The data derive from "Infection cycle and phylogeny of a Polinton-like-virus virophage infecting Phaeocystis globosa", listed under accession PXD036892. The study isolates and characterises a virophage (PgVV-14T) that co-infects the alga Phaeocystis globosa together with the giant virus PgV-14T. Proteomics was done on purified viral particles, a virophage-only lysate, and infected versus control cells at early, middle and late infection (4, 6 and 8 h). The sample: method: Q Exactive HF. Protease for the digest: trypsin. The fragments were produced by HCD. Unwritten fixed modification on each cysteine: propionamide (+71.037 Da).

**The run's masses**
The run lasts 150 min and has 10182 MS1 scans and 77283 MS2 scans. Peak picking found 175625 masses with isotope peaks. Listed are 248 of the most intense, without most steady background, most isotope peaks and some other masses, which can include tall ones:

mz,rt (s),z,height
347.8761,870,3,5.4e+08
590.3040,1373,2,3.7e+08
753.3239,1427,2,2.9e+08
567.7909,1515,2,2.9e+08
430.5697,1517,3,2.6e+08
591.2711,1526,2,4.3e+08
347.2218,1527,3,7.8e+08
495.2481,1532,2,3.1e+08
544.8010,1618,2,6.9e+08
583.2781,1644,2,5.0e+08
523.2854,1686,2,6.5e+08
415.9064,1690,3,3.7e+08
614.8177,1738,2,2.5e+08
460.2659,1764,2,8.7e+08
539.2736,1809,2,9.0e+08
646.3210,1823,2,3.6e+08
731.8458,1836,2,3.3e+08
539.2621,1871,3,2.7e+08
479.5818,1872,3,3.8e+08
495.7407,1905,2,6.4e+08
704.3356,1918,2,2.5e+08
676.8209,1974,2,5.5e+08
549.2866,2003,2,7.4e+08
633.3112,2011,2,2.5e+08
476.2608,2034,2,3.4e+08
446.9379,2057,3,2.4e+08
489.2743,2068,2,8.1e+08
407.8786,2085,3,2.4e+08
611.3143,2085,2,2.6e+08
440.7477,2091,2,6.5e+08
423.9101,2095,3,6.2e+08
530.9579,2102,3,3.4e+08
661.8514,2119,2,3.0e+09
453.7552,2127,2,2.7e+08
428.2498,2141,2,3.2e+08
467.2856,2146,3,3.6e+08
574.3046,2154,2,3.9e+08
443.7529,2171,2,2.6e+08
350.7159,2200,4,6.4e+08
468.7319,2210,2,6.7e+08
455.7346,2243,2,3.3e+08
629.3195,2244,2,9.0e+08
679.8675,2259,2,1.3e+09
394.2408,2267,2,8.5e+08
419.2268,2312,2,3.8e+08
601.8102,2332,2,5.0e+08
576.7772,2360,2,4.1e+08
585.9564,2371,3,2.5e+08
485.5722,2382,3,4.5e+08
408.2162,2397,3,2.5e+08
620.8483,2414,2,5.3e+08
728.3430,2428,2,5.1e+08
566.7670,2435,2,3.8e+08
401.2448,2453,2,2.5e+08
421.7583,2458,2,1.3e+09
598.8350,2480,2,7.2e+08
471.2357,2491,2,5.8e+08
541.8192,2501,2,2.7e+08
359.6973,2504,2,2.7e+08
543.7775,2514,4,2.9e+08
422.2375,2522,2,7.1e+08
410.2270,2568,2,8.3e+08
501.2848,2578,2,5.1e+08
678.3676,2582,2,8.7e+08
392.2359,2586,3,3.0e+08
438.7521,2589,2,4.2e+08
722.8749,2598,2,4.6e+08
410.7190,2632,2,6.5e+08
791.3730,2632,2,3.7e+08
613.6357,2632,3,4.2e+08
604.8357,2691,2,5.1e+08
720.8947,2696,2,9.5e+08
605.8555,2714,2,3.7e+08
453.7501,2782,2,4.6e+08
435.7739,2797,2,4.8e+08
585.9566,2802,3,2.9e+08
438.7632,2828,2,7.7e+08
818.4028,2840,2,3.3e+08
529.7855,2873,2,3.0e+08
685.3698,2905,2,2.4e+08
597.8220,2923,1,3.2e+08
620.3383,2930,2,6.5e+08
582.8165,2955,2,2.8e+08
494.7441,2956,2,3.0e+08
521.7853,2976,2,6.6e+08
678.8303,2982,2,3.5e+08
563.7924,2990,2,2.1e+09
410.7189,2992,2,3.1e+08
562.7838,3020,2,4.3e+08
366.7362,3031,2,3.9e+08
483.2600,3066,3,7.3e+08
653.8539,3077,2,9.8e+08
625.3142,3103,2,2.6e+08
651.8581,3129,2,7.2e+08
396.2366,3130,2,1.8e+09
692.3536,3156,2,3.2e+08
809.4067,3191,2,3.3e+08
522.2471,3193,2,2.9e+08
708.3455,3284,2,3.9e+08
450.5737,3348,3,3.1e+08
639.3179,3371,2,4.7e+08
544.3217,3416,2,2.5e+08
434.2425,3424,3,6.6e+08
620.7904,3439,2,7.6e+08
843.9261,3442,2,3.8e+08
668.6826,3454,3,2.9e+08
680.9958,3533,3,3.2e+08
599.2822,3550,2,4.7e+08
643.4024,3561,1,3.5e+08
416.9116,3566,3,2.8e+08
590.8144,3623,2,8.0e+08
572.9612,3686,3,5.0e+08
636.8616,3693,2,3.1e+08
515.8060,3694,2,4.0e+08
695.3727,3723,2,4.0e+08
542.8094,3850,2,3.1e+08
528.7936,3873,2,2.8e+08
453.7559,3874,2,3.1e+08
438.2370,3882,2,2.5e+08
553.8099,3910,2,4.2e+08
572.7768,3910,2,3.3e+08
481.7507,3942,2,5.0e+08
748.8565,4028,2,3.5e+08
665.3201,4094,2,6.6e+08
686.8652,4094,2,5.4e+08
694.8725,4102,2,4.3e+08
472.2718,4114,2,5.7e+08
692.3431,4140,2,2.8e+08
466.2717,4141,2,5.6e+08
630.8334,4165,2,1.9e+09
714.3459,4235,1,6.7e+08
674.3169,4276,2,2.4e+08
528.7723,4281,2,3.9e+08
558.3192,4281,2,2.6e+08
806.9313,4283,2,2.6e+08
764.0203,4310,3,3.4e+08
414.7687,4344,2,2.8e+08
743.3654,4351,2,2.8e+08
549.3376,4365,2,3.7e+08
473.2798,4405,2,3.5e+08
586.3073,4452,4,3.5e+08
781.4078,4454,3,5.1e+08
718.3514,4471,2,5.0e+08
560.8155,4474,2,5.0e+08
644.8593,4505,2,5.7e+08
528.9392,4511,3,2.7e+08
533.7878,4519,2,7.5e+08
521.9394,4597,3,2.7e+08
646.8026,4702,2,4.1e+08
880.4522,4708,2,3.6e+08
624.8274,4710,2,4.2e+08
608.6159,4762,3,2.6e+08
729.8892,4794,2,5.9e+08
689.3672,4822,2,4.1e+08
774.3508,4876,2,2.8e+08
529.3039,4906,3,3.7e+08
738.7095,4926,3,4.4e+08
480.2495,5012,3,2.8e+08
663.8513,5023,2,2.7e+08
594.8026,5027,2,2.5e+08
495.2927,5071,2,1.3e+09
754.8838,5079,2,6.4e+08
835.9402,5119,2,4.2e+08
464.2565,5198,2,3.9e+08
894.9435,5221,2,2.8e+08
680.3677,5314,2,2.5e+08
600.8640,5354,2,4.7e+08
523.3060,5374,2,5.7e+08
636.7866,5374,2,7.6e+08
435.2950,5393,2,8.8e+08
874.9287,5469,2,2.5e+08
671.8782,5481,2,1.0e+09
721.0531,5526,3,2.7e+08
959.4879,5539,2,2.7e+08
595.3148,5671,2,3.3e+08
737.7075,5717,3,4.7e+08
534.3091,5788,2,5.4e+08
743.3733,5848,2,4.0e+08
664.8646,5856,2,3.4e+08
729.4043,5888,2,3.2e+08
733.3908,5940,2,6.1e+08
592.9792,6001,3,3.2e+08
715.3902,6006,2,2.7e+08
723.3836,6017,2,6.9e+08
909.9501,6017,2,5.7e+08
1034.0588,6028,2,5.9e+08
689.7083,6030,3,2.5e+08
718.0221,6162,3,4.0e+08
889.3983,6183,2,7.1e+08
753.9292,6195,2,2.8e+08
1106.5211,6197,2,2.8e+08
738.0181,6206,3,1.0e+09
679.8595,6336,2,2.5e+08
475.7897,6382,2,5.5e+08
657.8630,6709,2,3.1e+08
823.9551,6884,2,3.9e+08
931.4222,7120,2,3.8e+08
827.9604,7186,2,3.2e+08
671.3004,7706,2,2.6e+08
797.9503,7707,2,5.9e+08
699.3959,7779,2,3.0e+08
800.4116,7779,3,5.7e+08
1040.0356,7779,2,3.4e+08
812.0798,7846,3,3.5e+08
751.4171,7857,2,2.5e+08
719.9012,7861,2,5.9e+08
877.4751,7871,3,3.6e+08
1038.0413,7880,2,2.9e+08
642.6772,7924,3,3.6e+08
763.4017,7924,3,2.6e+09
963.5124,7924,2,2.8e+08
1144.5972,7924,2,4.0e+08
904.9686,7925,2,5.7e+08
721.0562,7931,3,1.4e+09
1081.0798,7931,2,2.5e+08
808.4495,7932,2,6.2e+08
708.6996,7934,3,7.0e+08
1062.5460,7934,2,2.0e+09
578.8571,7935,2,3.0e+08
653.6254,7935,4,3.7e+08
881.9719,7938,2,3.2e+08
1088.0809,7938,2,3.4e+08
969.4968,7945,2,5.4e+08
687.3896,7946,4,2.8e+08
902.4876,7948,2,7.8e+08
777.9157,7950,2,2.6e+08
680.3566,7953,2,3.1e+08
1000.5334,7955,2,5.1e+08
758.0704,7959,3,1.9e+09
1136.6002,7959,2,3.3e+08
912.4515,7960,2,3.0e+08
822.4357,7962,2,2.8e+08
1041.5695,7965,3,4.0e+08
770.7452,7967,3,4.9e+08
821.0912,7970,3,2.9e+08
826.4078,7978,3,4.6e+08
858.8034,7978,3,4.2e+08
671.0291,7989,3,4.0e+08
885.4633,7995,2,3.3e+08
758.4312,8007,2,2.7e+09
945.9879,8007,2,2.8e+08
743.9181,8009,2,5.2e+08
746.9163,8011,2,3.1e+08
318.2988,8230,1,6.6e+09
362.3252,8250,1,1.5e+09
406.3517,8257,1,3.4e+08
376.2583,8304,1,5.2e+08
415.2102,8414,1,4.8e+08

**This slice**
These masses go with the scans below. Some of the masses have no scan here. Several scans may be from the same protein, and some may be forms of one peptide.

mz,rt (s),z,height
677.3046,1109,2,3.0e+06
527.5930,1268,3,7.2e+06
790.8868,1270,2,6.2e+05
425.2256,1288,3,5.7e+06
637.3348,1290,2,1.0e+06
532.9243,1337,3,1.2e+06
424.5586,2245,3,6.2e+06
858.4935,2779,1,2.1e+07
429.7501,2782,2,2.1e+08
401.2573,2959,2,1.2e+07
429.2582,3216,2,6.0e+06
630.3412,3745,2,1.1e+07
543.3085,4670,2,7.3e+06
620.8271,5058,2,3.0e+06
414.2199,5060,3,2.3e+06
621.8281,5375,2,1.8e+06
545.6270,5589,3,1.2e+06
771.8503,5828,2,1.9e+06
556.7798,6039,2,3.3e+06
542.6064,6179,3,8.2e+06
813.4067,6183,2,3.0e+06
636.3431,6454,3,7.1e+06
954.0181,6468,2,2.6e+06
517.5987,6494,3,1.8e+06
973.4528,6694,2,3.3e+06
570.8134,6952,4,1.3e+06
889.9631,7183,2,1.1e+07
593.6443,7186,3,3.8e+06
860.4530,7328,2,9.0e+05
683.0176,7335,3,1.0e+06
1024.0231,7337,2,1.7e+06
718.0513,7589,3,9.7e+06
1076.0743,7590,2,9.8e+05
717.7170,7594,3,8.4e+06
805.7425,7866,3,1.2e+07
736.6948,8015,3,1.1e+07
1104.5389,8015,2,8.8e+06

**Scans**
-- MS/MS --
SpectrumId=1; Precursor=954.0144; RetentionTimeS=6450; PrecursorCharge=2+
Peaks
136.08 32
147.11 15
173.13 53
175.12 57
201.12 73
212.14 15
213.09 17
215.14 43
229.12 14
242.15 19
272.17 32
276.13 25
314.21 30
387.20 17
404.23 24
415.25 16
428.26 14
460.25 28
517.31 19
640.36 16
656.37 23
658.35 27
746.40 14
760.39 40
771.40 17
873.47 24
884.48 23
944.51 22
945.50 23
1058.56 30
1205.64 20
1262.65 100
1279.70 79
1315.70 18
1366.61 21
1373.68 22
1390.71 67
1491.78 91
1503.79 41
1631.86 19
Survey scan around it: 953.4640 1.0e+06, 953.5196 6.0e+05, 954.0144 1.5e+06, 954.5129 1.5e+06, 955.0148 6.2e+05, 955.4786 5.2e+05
Peptide call: KFQIQGFNAISNVGLDR, high, 99%
Protein: Uncharacterized protein (PANT1444_LOCUS9811, A0A7S0EKA1, Phaeocystis antarctica)
Fragment annotation: 175.12 [y1] | 460.25 [y4] | 760.39 [y7] | 873.47 [y8] | 944.51 [y9] | 1058.56 [y10] | 1205.64 [y11] | 1262.65 [y12] | 1390.71 [y13] | 1503.79 [y14] | 1631.86 [y15] | 404.23 [b3] | 517.31 [b4] | 1373.68 [y13-NH3] | 387.20 [b3-NH3] | 945.50 [p-NH3(2+)] | 229.12 [internal LD] | 242.15 [internal QI] | 276.13 [internal FQ]
Looks chimeric with: TVITPDPNLAIDEVGVPR (2+), giving 201.12 [b2] | 272.17 [y2] | 314.21 [b3] | 415.25 [b4] | 428.26 [y4] | 656.37 [y6] | 771.40 [y7] | 884.48 [y8] | 1279.70 [y12] | 1491.78 [y14]

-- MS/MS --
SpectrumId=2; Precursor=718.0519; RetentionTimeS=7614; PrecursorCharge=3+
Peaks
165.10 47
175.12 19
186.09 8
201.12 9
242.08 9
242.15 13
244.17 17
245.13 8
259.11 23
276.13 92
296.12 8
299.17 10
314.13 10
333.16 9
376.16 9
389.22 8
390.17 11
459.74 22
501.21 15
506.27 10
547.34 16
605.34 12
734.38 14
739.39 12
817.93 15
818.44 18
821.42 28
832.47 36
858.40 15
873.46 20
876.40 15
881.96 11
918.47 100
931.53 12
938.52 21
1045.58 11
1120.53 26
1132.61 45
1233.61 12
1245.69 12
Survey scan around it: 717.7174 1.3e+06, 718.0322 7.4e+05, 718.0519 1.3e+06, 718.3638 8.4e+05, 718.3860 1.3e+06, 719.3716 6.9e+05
Peptide call: FQIQGFNAISNVGLDRFPK at M+1, high, 99%
Protein: Uncharacterized protein (PANT1444_LOCUS9811, A0A7S0EKA1, Phaeocystis antarctica)
Fragment annotation: 244.17 [y2] | 547.34 [y4] | 832.47 [y7] | 931.53 [y8] | 1045.58 [y9] | 1132.61 [y10] | 1245.69 [y11] | 817.93 [y15(2+)] | 881.96 [y16(2+)] | 938.52 [y17(2+)] | 276.13 [b2] | 389.22 [b3] | 873.46 [y16-NH3(2+)] | 259.11 [b2-NH3] | 186.09 [internal QG] | 201.12 [internal IS] | 242.15 [internal QI] | 245.13 [internal FP] | 299.17 [internal IQG] | 333.16 [internal QGF] | 390.17 [internal GFNA] | 818.44 [y15(2+) 13C]

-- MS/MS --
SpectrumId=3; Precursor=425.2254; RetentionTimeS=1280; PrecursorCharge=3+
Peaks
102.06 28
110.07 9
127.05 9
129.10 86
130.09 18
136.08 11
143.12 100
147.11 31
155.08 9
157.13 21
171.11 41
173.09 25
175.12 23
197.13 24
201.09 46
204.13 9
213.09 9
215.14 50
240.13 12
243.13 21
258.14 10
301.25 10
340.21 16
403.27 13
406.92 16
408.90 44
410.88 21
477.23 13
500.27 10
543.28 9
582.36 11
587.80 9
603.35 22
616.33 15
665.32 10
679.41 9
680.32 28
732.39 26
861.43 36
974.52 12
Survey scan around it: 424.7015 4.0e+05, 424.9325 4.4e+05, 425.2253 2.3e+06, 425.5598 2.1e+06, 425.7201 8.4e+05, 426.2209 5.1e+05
Peptide call: VAEIEEAEKQK, high, 99%
Protein: CCT-beta (PANT1444_LOCUS19259, A0A7S0NE50, Phaeocystis antarctica)
Fragment annotation: 147.11 [y1] | 403.27 [y3] | 603.35 [y5] | 732.39 [y6] | 861.43 [y7] | 974.52 [y8] | 587.80 [y10(2+)] | 171.11 [b2] | 129.10 [y1-H2O] | 130.09 [y1-NH3] | 258.14 [y2-NH3] | 543.28 [y9-H2O(2+)] | 143.12 [a2] | 102.06 [Imm-E]

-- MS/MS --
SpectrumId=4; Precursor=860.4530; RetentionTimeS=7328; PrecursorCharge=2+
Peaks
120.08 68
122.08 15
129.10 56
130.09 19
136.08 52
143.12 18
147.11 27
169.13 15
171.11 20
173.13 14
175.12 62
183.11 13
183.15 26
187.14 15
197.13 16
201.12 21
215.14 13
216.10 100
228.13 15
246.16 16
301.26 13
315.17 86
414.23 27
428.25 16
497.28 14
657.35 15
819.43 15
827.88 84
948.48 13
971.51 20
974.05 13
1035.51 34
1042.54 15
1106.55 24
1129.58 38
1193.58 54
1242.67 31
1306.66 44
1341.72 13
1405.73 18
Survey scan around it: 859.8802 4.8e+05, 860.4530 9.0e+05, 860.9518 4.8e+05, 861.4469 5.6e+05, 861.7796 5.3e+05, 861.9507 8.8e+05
Peptide call: SQVVLSASEAAEM(ox)ILR, high, 99%
Protein: CCT-beta (PANT1444_LOCUS19259, A0A7S0NE50, Phaeocystis antarctica)
Fragment annotation: 175.12 [y1] | 819.43 [y7] | 948.48 [y8] | 1035.51 [y9] | 1106.55 [y10] | 1193.58 [y11] | 1306.66 [y12] | 1405.73 [y13] | 216.10 [b2] | 315.17 [b3] | 414.23 [b4] | 971.51 [y9-CH4SO] | 1042.54 [y10-CH4SO] | 1129.58 [y11-CH4SO] | 1242.67 [y12-CH4SO] | 173.13 [internal LS-CO] | 183.11 [internal LS-H2O] | 201.12 [internal LS] | 228.13 [internal QV]

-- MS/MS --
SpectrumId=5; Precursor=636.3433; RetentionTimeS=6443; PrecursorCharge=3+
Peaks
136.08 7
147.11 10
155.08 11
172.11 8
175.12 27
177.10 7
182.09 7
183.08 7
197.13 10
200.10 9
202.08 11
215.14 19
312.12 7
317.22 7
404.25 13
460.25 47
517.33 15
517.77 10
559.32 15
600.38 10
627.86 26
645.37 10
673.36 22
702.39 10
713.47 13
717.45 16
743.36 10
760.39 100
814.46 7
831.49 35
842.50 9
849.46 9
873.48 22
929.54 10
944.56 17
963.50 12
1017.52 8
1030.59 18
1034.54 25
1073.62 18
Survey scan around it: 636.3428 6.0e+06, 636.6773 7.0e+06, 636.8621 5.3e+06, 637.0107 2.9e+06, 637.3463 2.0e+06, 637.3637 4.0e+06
Same neutral mass as scan 1, at another charge and at about the same time. Shared peaks include that scan's y1, y4, y7 and y8.
Peptide call: KFQIQGFNAISNVGLDR, high, 99%
Protein: Uncharacterized protein (PANT1444_LOCUS9811, A0A7S0EKA1, Phaeocystis antarctica)
Fragment annotation: 175.12 [y1] | 460.25 [y4] | 559.32 [y5] | 673.36 [y6] | 760.39 [y7] | 873.48 [y8] | 645.37 [b5] | 702.39 [b6] | 849.46 [b7] | 963.50 [b8] | 1034.54 [b9] | 517.77 [b9(2+)] | 743.36 [y7-NH3] | 1017.52 [b9-NH3] | 202.08 [internal SN]

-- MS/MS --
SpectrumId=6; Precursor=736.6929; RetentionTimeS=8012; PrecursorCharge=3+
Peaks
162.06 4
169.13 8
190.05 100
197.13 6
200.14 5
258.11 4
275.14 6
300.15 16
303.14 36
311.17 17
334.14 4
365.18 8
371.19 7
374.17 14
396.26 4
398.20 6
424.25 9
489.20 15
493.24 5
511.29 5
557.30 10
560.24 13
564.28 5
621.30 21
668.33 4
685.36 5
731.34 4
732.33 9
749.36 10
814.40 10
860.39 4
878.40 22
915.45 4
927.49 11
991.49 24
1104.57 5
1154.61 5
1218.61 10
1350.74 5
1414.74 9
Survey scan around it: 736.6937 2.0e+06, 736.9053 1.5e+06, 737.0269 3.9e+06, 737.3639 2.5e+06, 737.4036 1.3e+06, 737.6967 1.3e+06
Peptide call: (ac)-M(ox)IADAFSPVNILEQGAQM(ox)AK, high, 99%
Protein: CCT-beta (PANT1444_LOCUS19259, A0A7S0NE50, Phaeocystis antarctica)
Fragment annotation: 365.18 [y3] | 493.24 [y4] | 564.28 [y5] | 621.30 [y6] | 749.36 [y7] | 878.40 [y8] | 991.49 [y9] | 1104.57 [y10] | 1218.61 [y11] | 1414.74 [y13] | 190.05 [b1] | 303.14 [b2] | 374.17 [b3] | 489.20 [b4] | 560.24 [b5] | 200.14 [y2-H2O] | 557.30 [y6-CH4SO] | 685.36 [y7-CH4SO] | 732.33 [y7-NH3] | 814.40 [y8-CH4SO] | 860.39 [y8-H2O] | 927.49 [y9-CH4SO] | 1154.61 [y11-CH4SO] | 1350.74 [y13-CH4SO] | 162.06 [a1] | 275.14 [a2] | 169.13 [internal PV-CO] | 197.13 [internal PV] | 258.11 [internal EQ] | 300.15 [internal IAD] | 311.17 [internal PVN] | 334.14 [internal DAF] | 371.19 [internal LEQ] | 398.20 [internal SPVN] | 424.25 [internal PVNI]

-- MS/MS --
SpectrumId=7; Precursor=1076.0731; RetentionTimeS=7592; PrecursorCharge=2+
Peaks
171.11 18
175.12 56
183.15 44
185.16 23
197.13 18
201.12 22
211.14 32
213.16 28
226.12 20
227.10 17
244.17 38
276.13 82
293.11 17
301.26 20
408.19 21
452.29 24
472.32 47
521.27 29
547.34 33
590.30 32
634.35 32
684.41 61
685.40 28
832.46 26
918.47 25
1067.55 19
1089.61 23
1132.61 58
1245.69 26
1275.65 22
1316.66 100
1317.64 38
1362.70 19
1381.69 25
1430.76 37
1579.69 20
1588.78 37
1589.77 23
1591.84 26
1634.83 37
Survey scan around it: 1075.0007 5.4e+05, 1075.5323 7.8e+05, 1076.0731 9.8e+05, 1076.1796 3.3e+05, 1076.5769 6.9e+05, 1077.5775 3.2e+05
Peptide call: FQIQGFNAISNVGLDRFPK, fairly high, 90%
Protein: Uncharacterized protein (PANT1444_LOCUS9811, A0A7S0EKA1, Phaeocystis antarctica)
Fragment annotation: 244.17 [y2] | 547.34 [y4] | 832.46 [y7] | 1132.61 [y10] | 1245.69 [y11] | 1430.76 [y13] | 1634.83 [y15] | 276.13 [b2] | 1067.55 [p-NH3(2+)]

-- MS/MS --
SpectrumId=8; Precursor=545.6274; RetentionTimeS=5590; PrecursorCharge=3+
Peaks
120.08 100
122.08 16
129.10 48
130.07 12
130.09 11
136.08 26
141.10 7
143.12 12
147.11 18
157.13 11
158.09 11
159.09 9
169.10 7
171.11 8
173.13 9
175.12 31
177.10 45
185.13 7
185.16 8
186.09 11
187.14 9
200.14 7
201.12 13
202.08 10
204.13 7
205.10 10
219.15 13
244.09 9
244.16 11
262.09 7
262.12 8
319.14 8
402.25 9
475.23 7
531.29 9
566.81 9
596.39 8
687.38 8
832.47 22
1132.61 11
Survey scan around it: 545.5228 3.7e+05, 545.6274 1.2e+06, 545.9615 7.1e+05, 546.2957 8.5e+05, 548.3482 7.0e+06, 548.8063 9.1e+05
Relative to scan 7, the neutral mass is about 516.27 Da lighter. Shared peaks include scan 7's y2, y7 and y10.
Peptide call: GFNAISNVGLDRFPK, fairly high, 90%
Protein: Uncharacterized protein (PANT1444_LOCUS9811, A0A7S0EKA1, Phaeocystis antarctica)
Fragment annotation: 147.11 [y1] | 244.16 [y2] | 832.47 [y7] | 1132.61 [y10] | 566.81 [y10(2+)] | 205.10 [b2] | 319.14 [b3] | 129.10 [y1-H2O] | 130.09 [y1-NH3] | 177.10 [a2] | 143.12 [internal GL-CO] | 157.13 [internal AI-CO] | 158.09 [internal NA-CO] | 171.11 [internal GL] | 173.13 [internal IS-CO] | 185.13 [internal AI] | 186.09 [internal NA] | 201.12 [internal IS] | 202.08 [internal SN] | 262.12 [internal FN] | 120.08 [Imm-F]

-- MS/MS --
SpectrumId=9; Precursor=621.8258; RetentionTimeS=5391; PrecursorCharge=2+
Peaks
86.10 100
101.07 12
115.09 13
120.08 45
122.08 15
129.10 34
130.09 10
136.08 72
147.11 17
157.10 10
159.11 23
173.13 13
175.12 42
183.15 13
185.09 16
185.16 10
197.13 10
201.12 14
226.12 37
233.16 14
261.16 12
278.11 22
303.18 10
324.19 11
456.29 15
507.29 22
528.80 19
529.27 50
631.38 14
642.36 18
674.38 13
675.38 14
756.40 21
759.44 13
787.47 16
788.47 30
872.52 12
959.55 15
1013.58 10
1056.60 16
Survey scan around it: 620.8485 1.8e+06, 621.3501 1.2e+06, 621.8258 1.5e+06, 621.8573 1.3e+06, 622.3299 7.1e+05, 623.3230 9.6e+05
Peptide call: (pyro)-QLVYNLPEQR, high, 99%
Protein: CCT-beta (PANT1444_LOCUS19259, A0A7S0NE50, Phaeocystis antarctica)
Fragment annotation: 175.12 [y1] | 303.18 [y2] | 529.27 [y4] | 642.36 [y5] | 756.40 [y6] | 324.19 [b3] | 197.13 [a2] | 86.10 [Imm-L/I] | 101.07 [Imm-Q] | 136.08 [Imm-Y]

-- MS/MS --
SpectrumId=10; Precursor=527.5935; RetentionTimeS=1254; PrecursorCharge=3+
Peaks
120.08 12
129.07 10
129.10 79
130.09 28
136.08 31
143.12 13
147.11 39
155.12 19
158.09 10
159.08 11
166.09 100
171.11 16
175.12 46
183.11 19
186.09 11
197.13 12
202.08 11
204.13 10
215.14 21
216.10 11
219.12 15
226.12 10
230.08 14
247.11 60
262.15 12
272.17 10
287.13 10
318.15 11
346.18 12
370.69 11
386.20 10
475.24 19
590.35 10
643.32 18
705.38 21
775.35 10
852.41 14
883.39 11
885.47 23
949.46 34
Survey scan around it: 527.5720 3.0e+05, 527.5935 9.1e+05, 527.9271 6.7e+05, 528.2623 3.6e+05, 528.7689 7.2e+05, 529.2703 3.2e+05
Peptide call: VM(ox)VANTPM(ox)DTDKVK, high, 99%
Protein: CCT-beta (PANT1444_LOCUS19259, A0A7S0NE50, Phaeocystis antarctica)
Fragment annotation: 147.11 [y1] | 590.35 [y5] | 705.38 [y6] | 852.41 [y7] | 949.46 [y8] | 475.24 [y8(2+)] | 247.11 [b2] | 346.18 [b3] | 129.10 [y1-H2O] | 130.09 [y1-NH3] | 885.47 [y8-CH4SO] | 183.11 [b2-CH4SO] | 219.12 [a2] | 287.13 [internal ANT] | 318.15 [internal M(ox)VA] | 386.20 [internal VANT]

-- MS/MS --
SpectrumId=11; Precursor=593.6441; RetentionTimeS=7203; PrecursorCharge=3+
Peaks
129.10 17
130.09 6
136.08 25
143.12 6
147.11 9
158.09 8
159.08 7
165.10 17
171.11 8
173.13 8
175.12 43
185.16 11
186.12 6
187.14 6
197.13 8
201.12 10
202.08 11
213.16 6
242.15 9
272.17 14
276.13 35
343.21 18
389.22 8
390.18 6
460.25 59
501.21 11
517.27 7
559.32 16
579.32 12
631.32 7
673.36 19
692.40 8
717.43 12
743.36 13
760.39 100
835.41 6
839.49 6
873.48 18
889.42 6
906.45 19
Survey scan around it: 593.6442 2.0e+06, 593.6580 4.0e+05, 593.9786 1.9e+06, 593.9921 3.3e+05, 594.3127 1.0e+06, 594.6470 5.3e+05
Relative to scan 5, this peptide measures about 128.10 Da lighter. Recurring here: that scan's y1, y4, y5, y6, y7 and y8. Moved by the same mass: scan 5's b5 to 517.27 (b4 here), b8 to 835.41 (b7 here), b9 to 906.45 (b8 here).
Peptide call: FQIQGFNAISNVGLDR, high, 99%
Protein: Uncharacterized protein (PANT1444_LOCUS9811, A0A7S0EKA1, Phaeocystis antarctica)
Fragment annotation: 175.12 [y1] | 460.25 [y4] | 559.32 [y5] | 673.36 [y6] | 760.39 [y7] | 873.48 [y8] | 276.13 [b2] | 389.22 [b3] | 517.27 [b4] | 835.41 [b7] | 906.45 [b8] | 158.09 [y1-NH3] | 743.36 [y7-NH3] | 889.42 [b8-NH3] | 143.12 [internal GL-CO] | 171.11 [internal GL] | 173.13 [internal IS-CO] | 201.12 [internal IS] | 202.08 [internal SN] | 242.15 [internal QI] | 390.18 [internal GFNA]

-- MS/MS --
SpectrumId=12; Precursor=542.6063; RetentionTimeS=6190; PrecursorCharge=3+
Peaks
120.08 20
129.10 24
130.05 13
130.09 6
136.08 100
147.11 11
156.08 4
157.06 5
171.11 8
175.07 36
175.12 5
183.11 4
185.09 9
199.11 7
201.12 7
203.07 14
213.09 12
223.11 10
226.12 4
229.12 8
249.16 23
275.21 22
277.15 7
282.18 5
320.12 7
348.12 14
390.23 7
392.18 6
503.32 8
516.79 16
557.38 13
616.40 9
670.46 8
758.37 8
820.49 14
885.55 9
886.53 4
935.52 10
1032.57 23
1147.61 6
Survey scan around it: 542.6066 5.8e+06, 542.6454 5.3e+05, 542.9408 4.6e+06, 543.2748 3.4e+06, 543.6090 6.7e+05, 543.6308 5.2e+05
Peptide call: DSYLDPDGFLLDKK, high, 99%
Protein: CCT-beta (PANT1444_LOCUS19259, A0A7S0NE50, Phaeocystis antarctica)
Fragment annotation: 147.11 [y1] | 275.21 [y2] | 390.23 [y3] | 503.32 [y4] | 616.40 [y5] | 820.49 [y7] | 935.52 [y8] | 1032.57 [y9] | 516.79 [y9(2+)] | 1147.61 [y10] | 203.07 [b2] | 129.10 [y1-H2O] | 130.09 [y1-NH3] | 348.12 [b3-H2O] | 175.07 [a2] | 185.09 [internal DP-CO] | 201.12 [internal LD-CO] | 213.09 [internal DP] | 229.12 [internal LD] | 249.16 [internal YL-CO] | 277.15 [internal YL] | 320.12 [internal DGF] | 392.18 [internal YLD] | 120.08 [Imm-F] | 136.08 [Imm-Y]

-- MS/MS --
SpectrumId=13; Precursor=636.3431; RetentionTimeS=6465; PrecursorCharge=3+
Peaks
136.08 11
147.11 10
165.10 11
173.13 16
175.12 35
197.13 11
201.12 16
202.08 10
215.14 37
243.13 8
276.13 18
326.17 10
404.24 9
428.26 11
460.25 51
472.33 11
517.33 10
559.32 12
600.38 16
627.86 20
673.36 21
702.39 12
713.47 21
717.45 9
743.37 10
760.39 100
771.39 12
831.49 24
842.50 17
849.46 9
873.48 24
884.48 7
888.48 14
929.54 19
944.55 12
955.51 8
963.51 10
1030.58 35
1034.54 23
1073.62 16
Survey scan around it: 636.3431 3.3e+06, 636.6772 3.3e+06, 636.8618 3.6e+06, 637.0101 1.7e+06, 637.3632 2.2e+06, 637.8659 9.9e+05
The same precursor as scan 5 and at about the same time. The peaks in common include scan 5's b8, b9, y1, y4, y5, y6, y7 and y8.
Peptide call: KFQIQGFNAISNVGLDR, high, 99%
Protein: Uncharacterized protein (PANT1444_LOCUS9811, A0A7S0EKA1, Phaeocystis antarctica)
Fragment annotation: 175.12 [y1] | 460.25 [y4] | 559.32 [y5] | 673.36 [y6] | 760.39 [y7] | 873.48 [y8] | 702.39 [b6] | 849.46 [b7] | 963.51 [b8] | 1034.54 [b9] | 743.37 [y7-NH3] | 173.13 [internal IS-CO] | 201.12 [internal IS] | 202.08 [internal SN] | 276.13 [internal FQ]

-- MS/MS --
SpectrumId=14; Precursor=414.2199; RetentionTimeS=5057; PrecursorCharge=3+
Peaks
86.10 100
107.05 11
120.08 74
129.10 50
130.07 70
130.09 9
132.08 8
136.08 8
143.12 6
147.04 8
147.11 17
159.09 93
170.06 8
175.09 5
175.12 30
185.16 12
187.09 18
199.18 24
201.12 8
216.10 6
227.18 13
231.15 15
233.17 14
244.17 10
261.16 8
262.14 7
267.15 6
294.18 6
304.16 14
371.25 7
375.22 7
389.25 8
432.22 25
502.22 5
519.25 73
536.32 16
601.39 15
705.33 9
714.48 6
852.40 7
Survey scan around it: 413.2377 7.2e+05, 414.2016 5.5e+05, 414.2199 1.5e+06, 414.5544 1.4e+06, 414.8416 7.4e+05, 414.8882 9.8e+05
Peptide call: KLFFWSQER, high, 99%
Protein: Pru domain-containing protein (PANT1444_LOCUS17687, A0A7S0NBG7, Phaeocystis antarctica)
Fragment annotation: 175.12 [y1] | 304.16 [y2] | 432.22 [y3] | 519.25 [y4] | 705.33 [y5] | 852.40 [y6] | 389.25 [b3] | 536.32 [b4] | 502.22 [y4-NH3] | 371.25 [b3-H2O] | 216.10 [internal SQ] | 233.17 [internal LF-CO] | 261.16 [internal LF] | 86.10 [Imm-L/I] | 120.08 [Imm-F] | 159.09 [Imm-W]

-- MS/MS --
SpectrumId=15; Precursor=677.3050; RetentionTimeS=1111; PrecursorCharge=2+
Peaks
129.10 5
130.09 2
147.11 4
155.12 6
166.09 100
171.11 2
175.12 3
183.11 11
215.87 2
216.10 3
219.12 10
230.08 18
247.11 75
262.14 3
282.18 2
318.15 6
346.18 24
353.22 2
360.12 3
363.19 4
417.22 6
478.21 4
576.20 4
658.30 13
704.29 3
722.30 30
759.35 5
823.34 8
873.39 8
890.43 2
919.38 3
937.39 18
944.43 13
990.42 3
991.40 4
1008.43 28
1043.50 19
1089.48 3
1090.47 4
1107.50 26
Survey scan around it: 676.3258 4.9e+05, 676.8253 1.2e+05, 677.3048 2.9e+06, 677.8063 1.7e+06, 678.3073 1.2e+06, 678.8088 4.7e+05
Relative to scan 10, this peptide measures about 227.16 Da lighter. The peaks in common include that scan's b2, b3 and y1. Shifted by that mass: scan 10's y5 to 363.19 (y3 here), y6 to 478.21 (y4 here), y8 to 722.30 (y6 here).
Peptide call: VM(ox)VANTPM(ox)DTDK, high, 99%
Protein: CCT-beta (PANT1444_LOCUS19259, A0A7S0NE50, Phaeocystis antarctica)
Fragment annotation: 147.11 [y1] | 262.14 [y2] | 363.19 [y3] | 478.21 [y4] | 722.30 [y6] | 823.34 [y7] | 937.39 [y8] | 1008.43 [y9] | 1107.50 [y10] | 247.11 [b2] | 346.18 [b3] | 417.22 [b4] | 129.10 [y1-H2O] | 130.09 [y1-NH3] | 658.30 [y6-CH4SO] | 704.29 [y6-H2O] | 759.35 [y7-CH4SO] | 873.39 [y8-CH4SO] | 919.38 [y8-H2O] | 944.43 [y9-CH4SO] | 990.42 [y9-H2O] | 991.40 [y9-NH3] | 1043.50 [y10-CH4SO] | 1089.48 [y10-H2O] | 1090.47 [y10-NH3] | 183.11 [b2-CH4SO] | 282.18 [b3-CH4SO] | 353.22 [b4-CH4SO] | 219.12 [a2] | 171.11 [internal VA] | 216.10 [internal NT] | 318.15 [internal M(ox)VA] | 360.12 [internal PM(ox)D] | 576.20 [internal PM(ox)DTD]

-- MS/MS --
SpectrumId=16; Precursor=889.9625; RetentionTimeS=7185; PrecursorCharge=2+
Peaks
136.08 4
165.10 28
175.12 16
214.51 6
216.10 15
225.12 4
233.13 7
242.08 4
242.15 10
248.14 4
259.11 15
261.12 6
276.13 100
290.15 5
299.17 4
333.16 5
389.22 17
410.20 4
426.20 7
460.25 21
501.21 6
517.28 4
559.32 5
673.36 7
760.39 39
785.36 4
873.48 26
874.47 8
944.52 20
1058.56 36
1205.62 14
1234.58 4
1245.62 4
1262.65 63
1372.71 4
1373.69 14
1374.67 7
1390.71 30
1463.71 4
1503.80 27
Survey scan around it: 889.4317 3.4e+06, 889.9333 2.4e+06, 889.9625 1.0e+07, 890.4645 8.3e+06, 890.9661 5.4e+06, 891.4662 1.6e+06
The same neutral mass as scan 11, in a different charge state and at about the same time. Shared peaks include that scan's b3, b4, y1, y4, y5, y6, y7 and y8.
Peptide call: FQIQGFNAISNVGLDR, high, 99%
Protein: Uncharacterized protein (PANT1444_LOCUS9811, A0A7S0EKA1, Phaeocystis antarctica)
Fragment annotation: 175.12 [y1] | 290.15 [y2] | 460.25 [y4] | 559.32 [y5] | 673.36 [y6] | 760.39 [y7] | 873.48 [y8] | 944.52 [y9] | 1058.56 [y10] | 1205.62 [y11] | 1262.65 [y12] | 1390.71 [y13] | 1503.80 [y14] | 276.13 [b2] | 389.22 [b3] | 517.28 [b4] | 1245.62 [y12-NH3] | 1372.71 [y13-H2O] | 1373.69 [y13-NH3] | 259.11 [b2-NH3] | 248.14 [a2] | 242.15 [internal QI] | 299.17 [internal IQG] | 333.16 [internal QGF]

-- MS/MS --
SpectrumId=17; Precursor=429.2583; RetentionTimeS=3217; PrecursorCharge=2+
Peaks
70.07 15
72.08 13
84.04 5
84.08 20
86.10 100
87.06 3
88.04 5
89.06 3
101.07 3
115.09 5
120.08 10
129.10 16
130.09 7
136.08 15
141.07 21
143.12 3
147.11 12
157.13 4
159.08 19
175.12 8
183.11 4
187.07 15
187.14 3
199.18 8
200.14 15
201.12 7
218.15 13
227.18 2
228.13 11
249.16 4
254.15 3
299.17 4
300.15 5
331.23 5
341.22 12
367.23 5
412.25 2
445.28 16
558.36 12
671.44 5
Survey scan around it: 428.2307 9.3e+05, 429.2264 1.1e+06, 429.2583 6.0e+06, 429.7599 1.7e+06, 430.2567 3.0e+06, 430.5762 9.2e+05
Peptide call: ADLINIAK, high, 99%
Protein: CCT-beta (PANT1444_LOCUS19259, A0A7S0NE50, Phaeocystis antarctica)
Fragment annotation: 147.11 [y1] | 218.15 [y2] | 331.23 [y3] | 445.28 [y4] | 558.36 [y5] | 671.44 [y6] | 187.07 [b2] | 300.15 [b3] | 129.10 [y1-H2O] | 130.09 [y1-NH3] | 200.14 [y2-H2O] | 201.12 [y2-NH3] | 159.08 [a2] | 199.18 [internal LI-CO] | 227.18 [internal LI] | 228.13 [internal IN] | 299.17 [internal NIA] | 341.22 [internal LIN] | 412.25 [internal INIA] | 84.08 [Imm-K-NH3] | 86.10 [Imm-L/I] | 87.06 [Imm-N] | 88.04 [Imm-D]

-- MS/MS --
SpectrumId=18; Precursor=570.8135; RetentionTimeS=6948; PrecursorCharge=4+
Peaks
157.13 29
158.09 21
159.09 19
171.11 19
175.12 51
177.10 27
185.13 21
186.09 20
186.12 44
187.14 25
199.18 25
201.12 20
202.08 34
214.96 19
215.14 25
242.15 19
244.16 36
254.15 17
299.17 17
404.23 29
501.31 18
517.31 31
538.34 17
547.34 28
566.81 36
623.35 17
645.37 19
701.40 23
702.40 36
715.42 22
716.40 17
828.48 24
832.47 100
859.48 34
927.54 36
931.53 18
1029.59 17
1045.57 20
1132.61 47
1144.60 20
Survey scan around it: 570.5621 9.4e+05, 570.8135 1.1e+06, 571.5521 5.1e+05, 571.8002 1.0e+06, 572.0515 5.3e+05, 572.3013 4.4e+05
Peptide call: KFQIQGFNAISNVGLDRFPK at M+1, high, 98%
Protein: Uncharacterized protein (PANT1444_LOCUS9811, A0A7S0EKA1, Phaeocystis antarctica)
Fragment annotation: 244.16 [y2] | 547.34 [y4] | 832.47 [y7] | 931.53 [y8] | 1045.57 [y9] | 1132.61 [y10] | 566.81 [y10(2+)] | 623.35 [y11(2+)] | 404.23 [b3] | 517.31 [b4] | 645.37 [b5] | 702.40 [b6] | 299.17 [internal IQG]

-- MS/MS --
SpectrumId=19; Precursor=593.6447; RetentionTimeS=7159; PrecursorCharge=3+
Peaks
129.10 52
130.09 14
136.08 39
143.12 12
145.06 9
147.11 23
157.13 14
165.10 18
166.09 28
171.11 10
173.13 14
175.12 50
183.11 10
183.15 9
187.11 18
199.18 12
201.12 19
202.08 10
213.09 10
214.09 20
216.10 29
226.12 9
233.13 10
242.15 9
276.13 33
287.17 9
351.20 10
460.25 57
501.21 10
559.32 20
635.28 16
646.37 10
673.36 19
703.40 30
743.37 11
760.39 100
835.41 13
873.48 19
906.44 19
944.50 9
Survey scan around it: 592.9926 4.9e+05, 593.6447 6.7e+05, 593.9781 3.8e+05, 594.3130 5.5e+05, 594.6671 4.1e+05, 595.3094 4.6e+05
The same precursor as scan 11. Recurring here: scan 11's b7, b8, y1, y4, y5, y6, y7 and y8.
Peptide call: FQIQGFNAISNVGLDR, high, 99%
Protein: Uncharacterized protein (PANT1444_LOCUS9811, A0A7S0EKA1, Phaeocystis antarctica)
Fragment annotation: 175.12 [y1] | 460.25 [y4] | 559.32 [y5] | 673.36 [y6] | 760.39 [y7] | 873.48 [y8] | 944.50 [y9] | 276.13 [b2] | 835.41 [b7] | 906.44 [b8] | 743.37 [y7-NH3] | 143.12 [internal GL-CO] | 171.11 [internal GL] | 173.13 [internal IS-CO] | 183.11 [internal IS-H2O] | 201.12 [internal IS] | 202.08 [internal SN] | 242.15 [internal QI]

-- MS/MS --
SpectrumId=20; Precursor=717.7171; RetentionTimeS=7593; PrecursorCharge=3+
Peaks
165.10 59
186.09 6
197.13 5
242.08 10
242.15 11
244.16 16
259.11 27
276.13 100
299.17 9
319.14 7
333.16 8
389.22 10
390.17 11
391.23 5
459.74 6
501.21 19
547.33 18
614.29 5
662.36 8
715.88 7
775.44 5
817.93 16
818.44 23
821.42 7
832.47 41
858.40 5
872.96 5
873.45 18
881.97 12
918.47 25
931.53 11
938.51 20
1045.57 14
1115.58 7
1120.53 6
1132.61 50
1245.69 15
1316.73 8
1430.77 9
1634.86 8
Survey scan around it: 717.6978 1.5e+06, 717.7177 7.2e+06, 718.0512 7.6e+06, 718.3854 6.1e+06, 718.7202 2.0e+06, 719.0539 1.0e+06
Same neutral mass as scan 7, in a different charge state and at about the same time. The peaks in common include scan 7's b2, y2, y4, y7, y10, y11, y13 and y15.
Peptide call: FQIQGFNAISNVGLDRFPK, high, 99%
Protein: Uncharacterized protein (PANT1444_LOCUS9811, A0A7S0EKA1, Phaeocystis antarctica)
Fragment annotation: 244.16 [y2] | 391.23 [y3] | 547.33 [y4] | 662.36 [y5] | 775.44 [y6] | 832.47 [y7] | 931.53 [y8] | 1045.57 [y9] | 1132.61 [y10] | 1245.69 [y11] | 1316.73 [y12] | 1430.77 [y13] | 715.88 [y13(2+)] | 1634.86 [y15] | 817.93 [y15(2+)] | 881.97 [y16(2+)] | 938.51 [y17(2+)] | 276.13 [b2] | 389.22 [b3] | 1115.58 [y10-NH3] | 872.96 [y16-H2O(2+)] | 873.45 [y16-NH3(2+)] | 259.11 [b2-NH3] | 186.09 [internal QG] | 242.15 [internal QI] | 299.17 [internal IQG] | 319.14 [internal GFN] | 333.16 [internal QGF] | 390.17 [internal GFNA] | 818.44 [y15(2+) 13C]

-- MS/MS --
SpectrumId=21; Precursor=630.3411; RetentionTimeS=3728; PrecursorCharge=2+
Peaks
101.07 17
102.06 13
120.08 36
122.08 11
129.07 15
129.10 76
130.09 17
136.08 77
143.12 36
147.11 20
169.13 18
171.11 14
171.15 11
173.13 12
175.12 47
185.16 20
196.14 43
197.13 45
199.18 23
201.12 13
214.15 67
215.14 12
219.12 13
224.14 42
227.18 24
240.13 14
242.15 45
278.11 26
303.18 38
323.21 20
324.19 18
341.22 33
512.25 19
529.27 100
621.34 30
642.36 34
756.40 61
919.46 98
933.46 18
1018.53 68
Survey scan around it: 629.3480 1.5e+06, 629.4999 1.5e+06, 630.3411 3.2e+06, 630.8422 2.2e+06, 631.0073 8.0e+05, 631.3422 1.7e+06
Compared with scan 9, the neutral mass is about 17.03 Da heavier. Shared peaks include scan 9's y1, y2, y4, y5 and y6. Moved by the same mass: scan 9's b3 to 341.22.
Peptide call: QLVYNLPEQR, high, 99%
Protein: CCT-beta (PANT1444_LOCUS19259, A0A7S0NE50, Phaeocystis antarctica)
Fragment annotation: 175.12 [y1] | 303.18 [y2] | 529.27 [y4] | 642.36 [y5] | 756.40 [y6] | 919.46 [y7] | 1018.53 [y8] | 242.15 [b2] | 341.22 [b3] | 512.25 [y4-NH3] | 224.14 [b2-H2O] | 323.21 [b3-H2O] | 324.19 [b3-NH3] | 101.07 [a1] | 214.15 [a2] | 621.34 [p-H2O(2+)] | 278.11 [internal YN] | 102.06 [Imm-E] | 136.08 [Imm-Y]

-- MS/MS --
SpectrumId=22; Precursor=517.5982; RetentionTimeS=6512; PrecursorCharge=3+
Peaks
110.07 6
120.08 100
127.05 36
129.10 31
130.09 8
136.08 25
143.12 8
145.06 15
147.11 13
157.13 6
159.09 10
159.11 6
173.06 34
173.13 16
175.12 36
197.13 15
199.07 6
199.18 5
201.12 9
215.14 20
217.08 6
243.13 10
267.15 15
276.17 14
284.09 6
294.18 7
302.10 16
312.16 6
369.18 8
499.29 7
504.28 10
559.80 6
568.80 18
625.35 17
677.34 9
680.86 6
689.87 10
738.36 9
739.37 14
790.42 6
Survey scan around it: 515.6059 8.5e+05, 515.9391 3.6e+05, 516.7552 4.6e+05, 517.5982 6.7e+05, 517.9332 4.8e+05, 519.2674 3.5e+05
Peptide call: no confident match

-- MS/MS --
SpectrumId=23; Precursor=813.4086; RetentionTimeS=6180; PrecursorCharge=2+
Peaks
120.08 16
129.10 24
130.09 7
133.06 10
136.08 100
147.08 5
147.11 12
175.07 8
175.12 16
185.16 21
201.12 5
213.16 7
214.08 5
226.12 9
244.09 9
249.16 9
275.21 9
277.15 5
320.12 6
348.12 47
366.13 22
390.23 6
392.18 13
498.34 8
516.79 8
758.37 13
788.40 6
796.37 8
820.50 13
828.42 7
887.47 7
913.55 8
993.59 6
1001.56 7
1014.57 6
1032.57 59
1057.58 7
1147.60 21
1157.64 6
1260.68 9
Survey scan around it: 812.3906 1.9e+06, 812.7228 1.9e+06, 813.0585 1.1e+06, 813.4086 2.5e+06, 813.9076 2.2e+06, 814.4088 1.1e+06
Same neutral mass as scan 12, at another charge and at about the same time. Recurring here: scan 12's y1, y2, y3, y9, y9(2+) and y10.
Peptide call: DSYLDPDGFLLDKK, high, 99%
Protein: CCT-beta (PANT1444_LOCUS19259, A0A7S0NE50, Phaeocystis antarctica)
Fragment annotation: 147.11 [y1] | 275.21 [y2] | 390.23 [y3] | 1032.57 [y9] | 516.79 [y9(2+)] | 1147.60 [y10] | 1260.68 [y11] | 366.13 [b3] | 129.10 [y1-H2O] | 130.09 [y1-NH3] | 1014.57 [y9-H2O] | 348.12 [b3-H2O] | 175.07 [a2] | 249.16 [internal YL-CO] | 277.15 [internal YL] | 320.12 [internal DGF] | 392.18 [internal YLD] | 120.08 [Imm-F] | 136.08 [Imm-Y]

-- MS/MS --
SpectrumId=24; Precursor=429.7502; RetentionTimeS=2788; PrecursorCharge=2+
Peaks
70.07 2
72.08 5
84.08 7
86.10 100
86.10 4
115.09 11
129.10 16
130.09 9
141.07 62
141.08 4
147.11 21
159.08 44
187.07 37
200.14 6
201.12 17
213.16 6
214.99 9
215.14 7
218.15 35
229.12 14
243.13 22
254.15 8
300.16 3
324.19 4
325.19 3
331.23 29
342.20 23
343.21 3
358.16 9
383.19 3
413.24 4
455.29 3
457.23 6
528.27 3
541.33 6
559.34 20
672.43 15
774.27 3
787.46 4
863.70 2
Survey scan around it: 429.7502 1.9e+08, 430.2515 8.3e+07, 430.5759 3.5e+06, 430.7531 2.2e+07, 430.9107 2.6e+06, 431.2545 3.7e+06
Compared with scan 17, this peptide measures about 0.98 Da heavier. Recurring here: scan 17's b2, b3, y1, y2 and y3. Shifted by that mass: scan 17's y5 to 559.34, y6 to 672.43.
Peptide call: ADLIN(deam)IAK, high, 99%
Protein: CCT-beta (PANT1444_LOCUS19259, A0A7S0NE50, Phaeocystis antarctica)
Fragment annotation: 147.11 [y1] | 218.15 [y2] | 331.23 [y3] | 559.34 [y5] | 672.43 [y6] | 787.46 [y7] | 187.07 [b2] | 300.16 [b3] | 413.24 [b4] | 528.27 [b5] | 129.10 [y1-H2O] | 130.09 [y1-NH3] | 200.14 [y2-H2O] | 201.12 [y2-NH3] | 159.08 [a2] | 229.12 [internal DL] | 342.20 [internal DLI] | 455.29 [internal LIN(deam)I] | 457.23 [internal DLIN(deam)] | 84.08 [Imm-K-NH3] | 86.10 [Imm-L/I]

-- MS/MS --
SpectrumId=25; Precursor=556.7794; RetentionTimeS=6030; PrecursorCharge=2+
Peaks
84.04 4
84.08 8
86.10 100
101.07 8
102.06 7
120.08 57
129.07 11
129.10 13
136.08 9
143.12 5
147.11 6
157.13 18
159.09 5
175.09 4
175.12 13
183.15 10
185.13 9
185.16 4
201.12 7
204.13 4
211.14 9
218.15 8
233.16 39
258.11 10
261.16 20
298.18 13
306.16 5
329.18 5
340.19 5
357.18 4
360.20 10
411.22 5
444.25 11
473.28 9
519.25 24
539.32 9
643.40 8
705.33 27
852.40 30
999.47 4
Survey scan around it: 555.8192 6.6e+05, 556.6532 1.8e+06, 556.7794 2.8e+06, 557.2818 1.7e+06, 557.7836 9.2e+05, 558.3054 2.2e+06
Relative to scan 14, this peptide measures about 128.09 Da lighter. Recurring here: scan 14's y1, y4, y5 and y6. Moved by the same mass: that scan's b3 to 261.16 (b2 here).
Peptide call: LFFWSQER, high, 99%
Protein: Pru domain-containing protein (PANT1444_LOCUS17687, A0A7S0NBG7, Phaeocystis antarctica)
Fragment annotation: 175.12 [y1] | 519.25 [y4] | 705.33 [y5] | 852.40 [y6] | 999.47 [y7] | 261.16 [b2] | 233.16 [a2] | 258.11 [internal QE] | 84.04 [Imm-E-H2O] | 86.10 [Imm-L/I] | 101.07 [Imm-Q] | 102.06 [Imm-E] | 120.08 [Imm-F] | 159.09 [Imm-W]

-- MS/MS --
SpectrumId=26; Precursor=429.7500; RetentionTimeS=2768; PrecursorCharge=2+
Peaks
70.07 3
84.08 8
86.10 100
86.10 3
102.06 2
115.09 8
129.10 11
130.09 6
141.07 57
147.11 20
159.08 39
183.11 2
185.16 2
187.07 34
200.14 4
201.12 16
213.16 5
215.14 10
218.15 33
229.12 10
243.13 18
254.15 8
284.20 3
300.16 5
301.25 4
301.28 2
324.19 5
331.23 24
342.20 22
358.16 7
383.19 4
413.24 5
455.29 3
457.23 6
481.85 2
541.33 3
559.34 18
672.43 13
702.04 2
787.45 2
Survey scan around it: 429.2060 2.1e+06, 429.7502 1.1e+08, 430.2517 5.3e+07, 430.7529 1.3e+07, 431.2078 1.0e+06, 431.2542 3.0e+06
Same precursor as scan 24 and at about the same time. The peaks in common include that scan's b3, b4, y1, y2, y3, y5, y6 and y7.
Peptide call: ADLIN(deam)IAK, high, 99%
Protein: CCT-beta (PANT1444_LOCUS19259, A0A7S0NE50, Phaeocystis antarctica)
Fragment annotation: 147.11 [y1] | 218.15 [y2] | 331.23 [y3] | 559.34 [y5] | 672.43 [y6] | 787.45 [y7] | 187.07 [b2] | 300.16 [b3] | 413.24 [b4] | 129.10 [y1-H2O] | 130.09 [y1-NH3] | 200.14 [y2-H2O] | 201.12 [y2-NH3] | 159.08 [a2] | 229.12 [internal DL] | 342.20 [internal DLI] | 455.29 [internal LIN(deam)I] | 457.23 [internal DLIN(deam)] | 84.08 [Imm-K-NH3] | 86.10 [Imm-L/I]

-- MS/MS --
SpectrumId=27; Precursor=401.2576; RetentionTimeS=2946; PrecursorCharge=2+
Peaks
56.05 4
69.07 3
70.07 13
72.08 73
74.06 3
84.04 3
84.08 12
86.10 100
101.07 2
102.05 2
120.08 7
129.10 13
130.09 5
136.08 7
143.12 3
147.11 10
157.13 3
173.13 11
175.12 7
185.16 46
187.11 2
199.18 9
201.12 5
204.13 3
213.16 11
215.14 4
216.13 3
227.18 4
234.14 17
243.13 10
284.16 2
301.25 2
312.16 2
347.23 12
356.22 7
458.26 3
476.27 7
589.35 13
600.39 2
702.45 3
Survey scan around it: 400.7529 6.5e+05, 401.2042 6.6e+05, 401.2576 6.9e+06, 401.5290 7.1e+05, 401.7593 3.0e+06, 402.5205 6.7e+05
Peptide call: VLIEISK, high, 99%
Protein: CCT-beta (PANT1444_LOCUS19259, A0A7S0NE50, Phaeocystis antarctica)
Fragment annotation: 147.11 [y1] | 234.14 [y2] | 347.23 [y3] | 476.27 [y4] | 589.35 [y5] | 702.45 [y6] | 213.16 [b2] | 129.10 [y1-H2O] | 130.09 [y1-NH3] | 216.13 [y2-H2O] | 458.26 [y4-H2O] | 185.16 [a2] | 173.13 [internal IS-CO] | 199.18 [internal LI-CO] | 201.12 [internal IS] | 215.14 [internal IE-CO] | 227.18 [internal LI] | 243.13 [internal IE] | 356.22 [internal LIE] | 72.08 [Imm-V] | 84.04 [Imm-E-H2O] | 84.08 [Imm-K-NH3] | 86.10 [Imm-L/I] | 102.05 [Imm-E]

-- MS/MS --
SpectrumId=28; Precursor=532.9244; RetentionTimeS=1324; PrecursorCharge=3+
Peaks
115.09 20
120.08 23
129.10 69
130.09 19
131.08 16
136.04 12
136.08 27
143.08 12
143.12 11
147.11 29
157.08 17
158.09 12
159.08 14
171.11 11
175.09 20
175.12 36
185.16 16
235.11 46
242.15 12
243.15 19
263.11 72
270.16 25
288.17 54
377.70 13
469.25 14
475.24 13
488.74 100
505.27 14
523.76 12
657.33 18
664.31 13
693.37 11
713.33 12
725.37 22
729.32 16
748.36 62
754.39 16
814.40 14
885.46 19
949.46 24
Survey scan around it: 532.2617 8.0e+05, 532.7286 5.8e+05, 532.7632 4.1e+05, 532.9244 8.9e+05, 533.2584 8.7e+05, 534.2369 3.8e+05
Peptide call: VM(diox)VANTPM(ox)DTDKVK, very low, 35% / something else, medium, 65%
Protein: CCT-beta (PANT1444_LOCUS19259, A0A7S0NE50, Phaeocystis antarctica), if the peptide is right
Fragment annotation: 147.11 [y1] | 949.46 [y8] | 475.24 [y8(2+)] | 263.11 [b2] | 129.10 [y1-H2O] | 130.09 [y1-NH3] | 885.46 [y8-CH4SO] | 235.11 [a2]

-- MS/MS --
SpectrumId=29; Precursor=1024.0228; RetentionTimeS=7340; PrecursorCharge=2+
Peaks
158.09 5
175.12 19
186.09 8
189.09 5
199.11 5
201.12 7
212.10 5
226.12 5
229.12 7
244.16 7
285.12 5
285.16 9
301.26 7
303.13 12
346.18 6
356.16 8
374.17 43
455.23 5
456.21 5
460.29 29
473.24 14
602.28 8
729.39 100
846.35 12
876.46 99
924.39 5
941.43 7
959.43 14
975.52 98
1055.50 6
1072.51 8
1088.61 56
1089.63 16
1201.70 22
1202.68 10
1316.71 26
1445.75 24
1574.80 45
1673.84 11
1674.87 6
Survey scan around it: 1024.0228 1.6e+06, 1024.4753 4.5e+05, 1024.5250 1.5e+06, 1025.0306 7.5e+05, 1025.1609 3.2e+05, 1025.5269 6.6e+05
Peptide call: TSNAVEEDLIVFPGDATLR, high, 99%
Protein: Pru domain-containing protein (PANT1444_LOCUS17687, A0A7S0NBG7, Phaeocystis antarctica)
Fragment annotation: 175.12 [y1] | 460.29 [y4] | 729.39 [y7] | 876.46 [y8] | 975.52 [y9] | 1088.61 [y10] | 1316.71 [y12] | 1445.75 [y13] | 1574.80 [y14] | 189.09 [b2] | 303.13 [b3] | 374.17 [b4] | 473.24 [b5] | 602.28 [b6] | 846.35 [b8] | 959.43 [b9] | 1072.51 [b10] | 158.09 [y1-NH3] | 285.12 [b3-H2O] | 356.16 [b4-H2O] | 455.23 [b5-H2O] | 456.21 [b5-NH3] | 186.09 [internal NA] | 201.12 [internal VE-CO] | 229.12 [internal VE] | 285.16 [internal NAV]

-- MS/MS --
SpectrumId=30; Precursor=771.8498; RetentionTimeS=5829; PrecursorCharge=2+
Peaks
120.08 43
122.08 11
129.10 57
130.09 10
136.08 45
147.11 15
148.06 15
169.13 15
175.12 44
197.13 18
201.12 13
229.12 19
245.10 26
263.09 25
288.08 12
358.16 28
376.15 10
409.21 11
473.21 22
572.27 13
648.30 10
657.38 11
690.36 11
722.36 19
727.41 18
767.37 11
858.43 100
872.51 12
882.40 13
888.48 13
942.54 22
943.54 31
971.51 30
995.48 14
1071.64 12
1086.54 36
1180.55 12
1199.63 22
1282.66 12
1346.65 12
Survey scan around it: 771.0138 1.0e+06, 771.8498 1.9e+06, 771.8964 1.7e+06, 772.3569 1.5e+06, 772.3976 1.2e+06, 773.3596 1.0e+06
Peptide call: (pyro)-QQGNKLDDLLGDDE, fairly high, 85% / something else, very low, 15%
Protein: EF-hand domain-containing protein (PCOR1465_LOCUS160, A0A7S1HPI3, Phaeocystis cordata)
Fragment annotation: 148.06 [y1] | 263.09 [y2] | 767.37 [b7] | 882.40 [b8] | 995.48 [b9]
Looks chimeric with: VPM(ox)IDLPLGATEDR (2+), giving 175.12 [y1] | 197.13 [b2] | 648.30 [y6] | 858.43 [y8] | 971.51 [y9] | 1086.54 [y10] | 1199.63 [y11] | 1346.65 [y12]

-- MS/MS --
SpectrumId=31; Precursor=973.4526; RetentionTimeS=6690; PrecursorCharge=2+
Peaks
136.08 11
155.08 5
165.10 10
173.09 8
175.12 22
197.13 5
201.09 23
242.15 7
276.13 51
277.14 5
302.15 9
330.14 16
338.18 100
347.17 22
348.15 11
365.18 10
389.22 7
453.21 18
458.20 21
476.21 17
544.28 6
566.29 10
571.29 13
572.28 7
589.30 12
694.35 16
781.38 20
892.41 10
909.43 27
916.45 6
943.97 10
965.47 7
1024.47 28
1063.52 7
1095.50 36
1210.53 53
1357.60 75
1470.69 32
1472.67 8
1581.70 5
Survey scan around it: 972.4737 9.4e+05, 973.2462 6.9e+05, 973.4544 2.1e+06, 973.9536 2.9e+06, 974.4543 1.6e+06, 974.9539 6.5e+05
Peptide call: unassigned

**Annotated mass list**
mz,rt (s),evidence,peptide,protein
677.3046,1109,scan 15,VM(ox)VANTPM(ox)DTDK,CCT-beta (A0A7S0NE50)
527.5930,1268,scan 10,VM(ox)VANTPM(ox)DTDKVK,CCT-beta (A0A7S0NE50)
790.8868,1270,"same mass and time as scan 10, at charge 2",VM(ox)VANTPM(ox)DTDKVK,CCT-beta (A0A7S0NE50)
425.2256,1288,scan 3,VAEIEEAEKQK,CCT-beta (A0A7S0NE50)
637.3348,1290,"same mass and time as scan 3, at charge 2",VAEIEEAEKQK,CCT-beta (A0A7S0NE50)
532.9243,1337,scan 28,VM(diox)VANTPM(ox)DTDKVK (only a guess),"CCT-beta (A0A7S0NE50), if the peptide is right"
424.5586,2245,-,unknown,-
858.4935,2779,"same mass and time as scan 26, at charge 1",ADLIN(deam)IAK,CCT-beta (A0A7S0NE50)
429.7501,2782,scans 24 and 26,ADLIN(deam)IAK,CCT-beta (A0A7S0NE50)
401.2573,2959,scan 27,VLIEISK,CCT-beta (A0A7S0NE50)
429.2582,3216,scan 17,ADLINIAK,CCT-beta (A0A7S0NE50)
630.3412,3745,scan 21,QLVYNLPEQR,CCT-beta (A0A7S0NE50)
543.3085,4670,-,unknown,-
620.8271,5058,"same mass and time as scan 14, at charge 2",KLFFWSQER,Pru domain-containing protein (A0A7S0NBG7)
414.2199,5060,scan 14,KLFFWSQER,Pru domain-containing protein (A0A7S0NBG7)
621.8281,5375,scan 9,(pyro)-QLVYNLPEQR,CCT-beta (A0A7S0NE50)
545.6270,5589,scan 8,GFNAISNVGLDRFPK,Uncharacterized protein (A0A7S0EKA1)
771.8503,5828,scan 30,(pyro)-QQGNKLDDLLGDDE,EF-hand domain-containing protein (A0A7S1HPI3)
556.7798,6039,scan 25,LFFWSQER,Pru domain-containing protein (A0A7S0NBG7)
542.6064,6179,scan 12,DSYLDPDGFLLDKK,CCT-beta (A0A7S0NE50)
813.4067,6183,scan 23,DSYLDPDGFLLDKK,CCT-beta (A0A7S0NE50)
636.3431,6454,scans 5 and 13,KFQIQGFNAISNVGLDR,Uncharacterized protein (A0A7S0EKA1)
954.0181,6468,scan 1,KFQIQGFNAISNVGLDR,Uncharacterized protein (A0A7S0EKA1)
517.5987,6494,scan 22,unknown,-
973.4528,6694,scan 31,unknown,-
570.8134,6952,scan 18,KFQIQGFNAISNVGLDRFPK at M+1,Uncharacterized protein (A0A7S0EKA1)
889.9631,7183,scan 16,FQIQGFNAISNVGLDR,Uncharacterized protein (A0A7S0EKA1)
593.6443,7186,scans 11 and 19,FQIQGFNAISNVGLDR,Uncharacterized protein (A0A7S0EKA1)
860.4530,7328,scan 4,SQVVLSASEAAEM(ox)ILR,CCT-beta (A0A7S0NE50)
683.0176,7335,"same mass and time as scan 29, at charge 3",TSNAVEEDLIVFPGDATLR,Pru domain-containing protein (A0A7S0NBG7)
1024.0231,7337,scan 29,TSNAVEEDLIVFPGDATLR,Pru domain-containing protein (A0A7S0NBG7)
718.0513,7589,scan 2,FQIQGFNAISNVGLDRFPK at M+1,Uncharacterized protein (A0A7S0EKA1)
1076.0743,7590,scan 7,FQIQGFNAISNVGLDRFPK,Uncharacterized protein (A0A7S0EKA1)
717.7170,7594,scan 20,FQIQGFNAISNVGLDRFPK,Uncharacterized protein (A0A7S0EKA1)
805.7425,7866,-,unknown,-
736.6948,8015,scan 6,(ac)-M(ox)IADAFSPVNILEQGAQM(ox)AK,CCT-beta (A0A7S0NE50)
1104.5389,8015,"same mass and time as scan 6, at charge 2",(ac)-M(ox)IADAFSPVNILEQGAQM(ox)AK,CCT-beta (A0A7S0NE50)

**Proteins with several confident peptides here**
- Scans 1, 2, 5, 7, 8, 11, 13, 16, 18, 19 and 20: 5 peptides of Uncharacterized protein (PANT1444_LOCUS9811, A0A7S0EKA1, Phaeocystis antarctica). These scans cover residues 81-100 of its 126 residues.
- Scans 3, 4, 6, 9, 10, 12, 15, 17, 21, 23, 24, 26 and 27: 9 peptides of CCT-beta (PANT1444_LOCUS19259, A0A7S0NE50, Phaeocystis antarctica). These scans cover residues 1-20, 83-89, 157-164, 211-224, 238-251, 265-275, 295-304 and 502-517 of its 532 residues. Scan 28 may belong here too.
- Scans 14, 25 and 29: 3 peptides of Pru domain-containing protein (PANT1444_LOCUS17687, A0A7S0NBG7, Phaeocystis antarctica). These scans cover residues 79-97 and 118-126 of its 193 residues.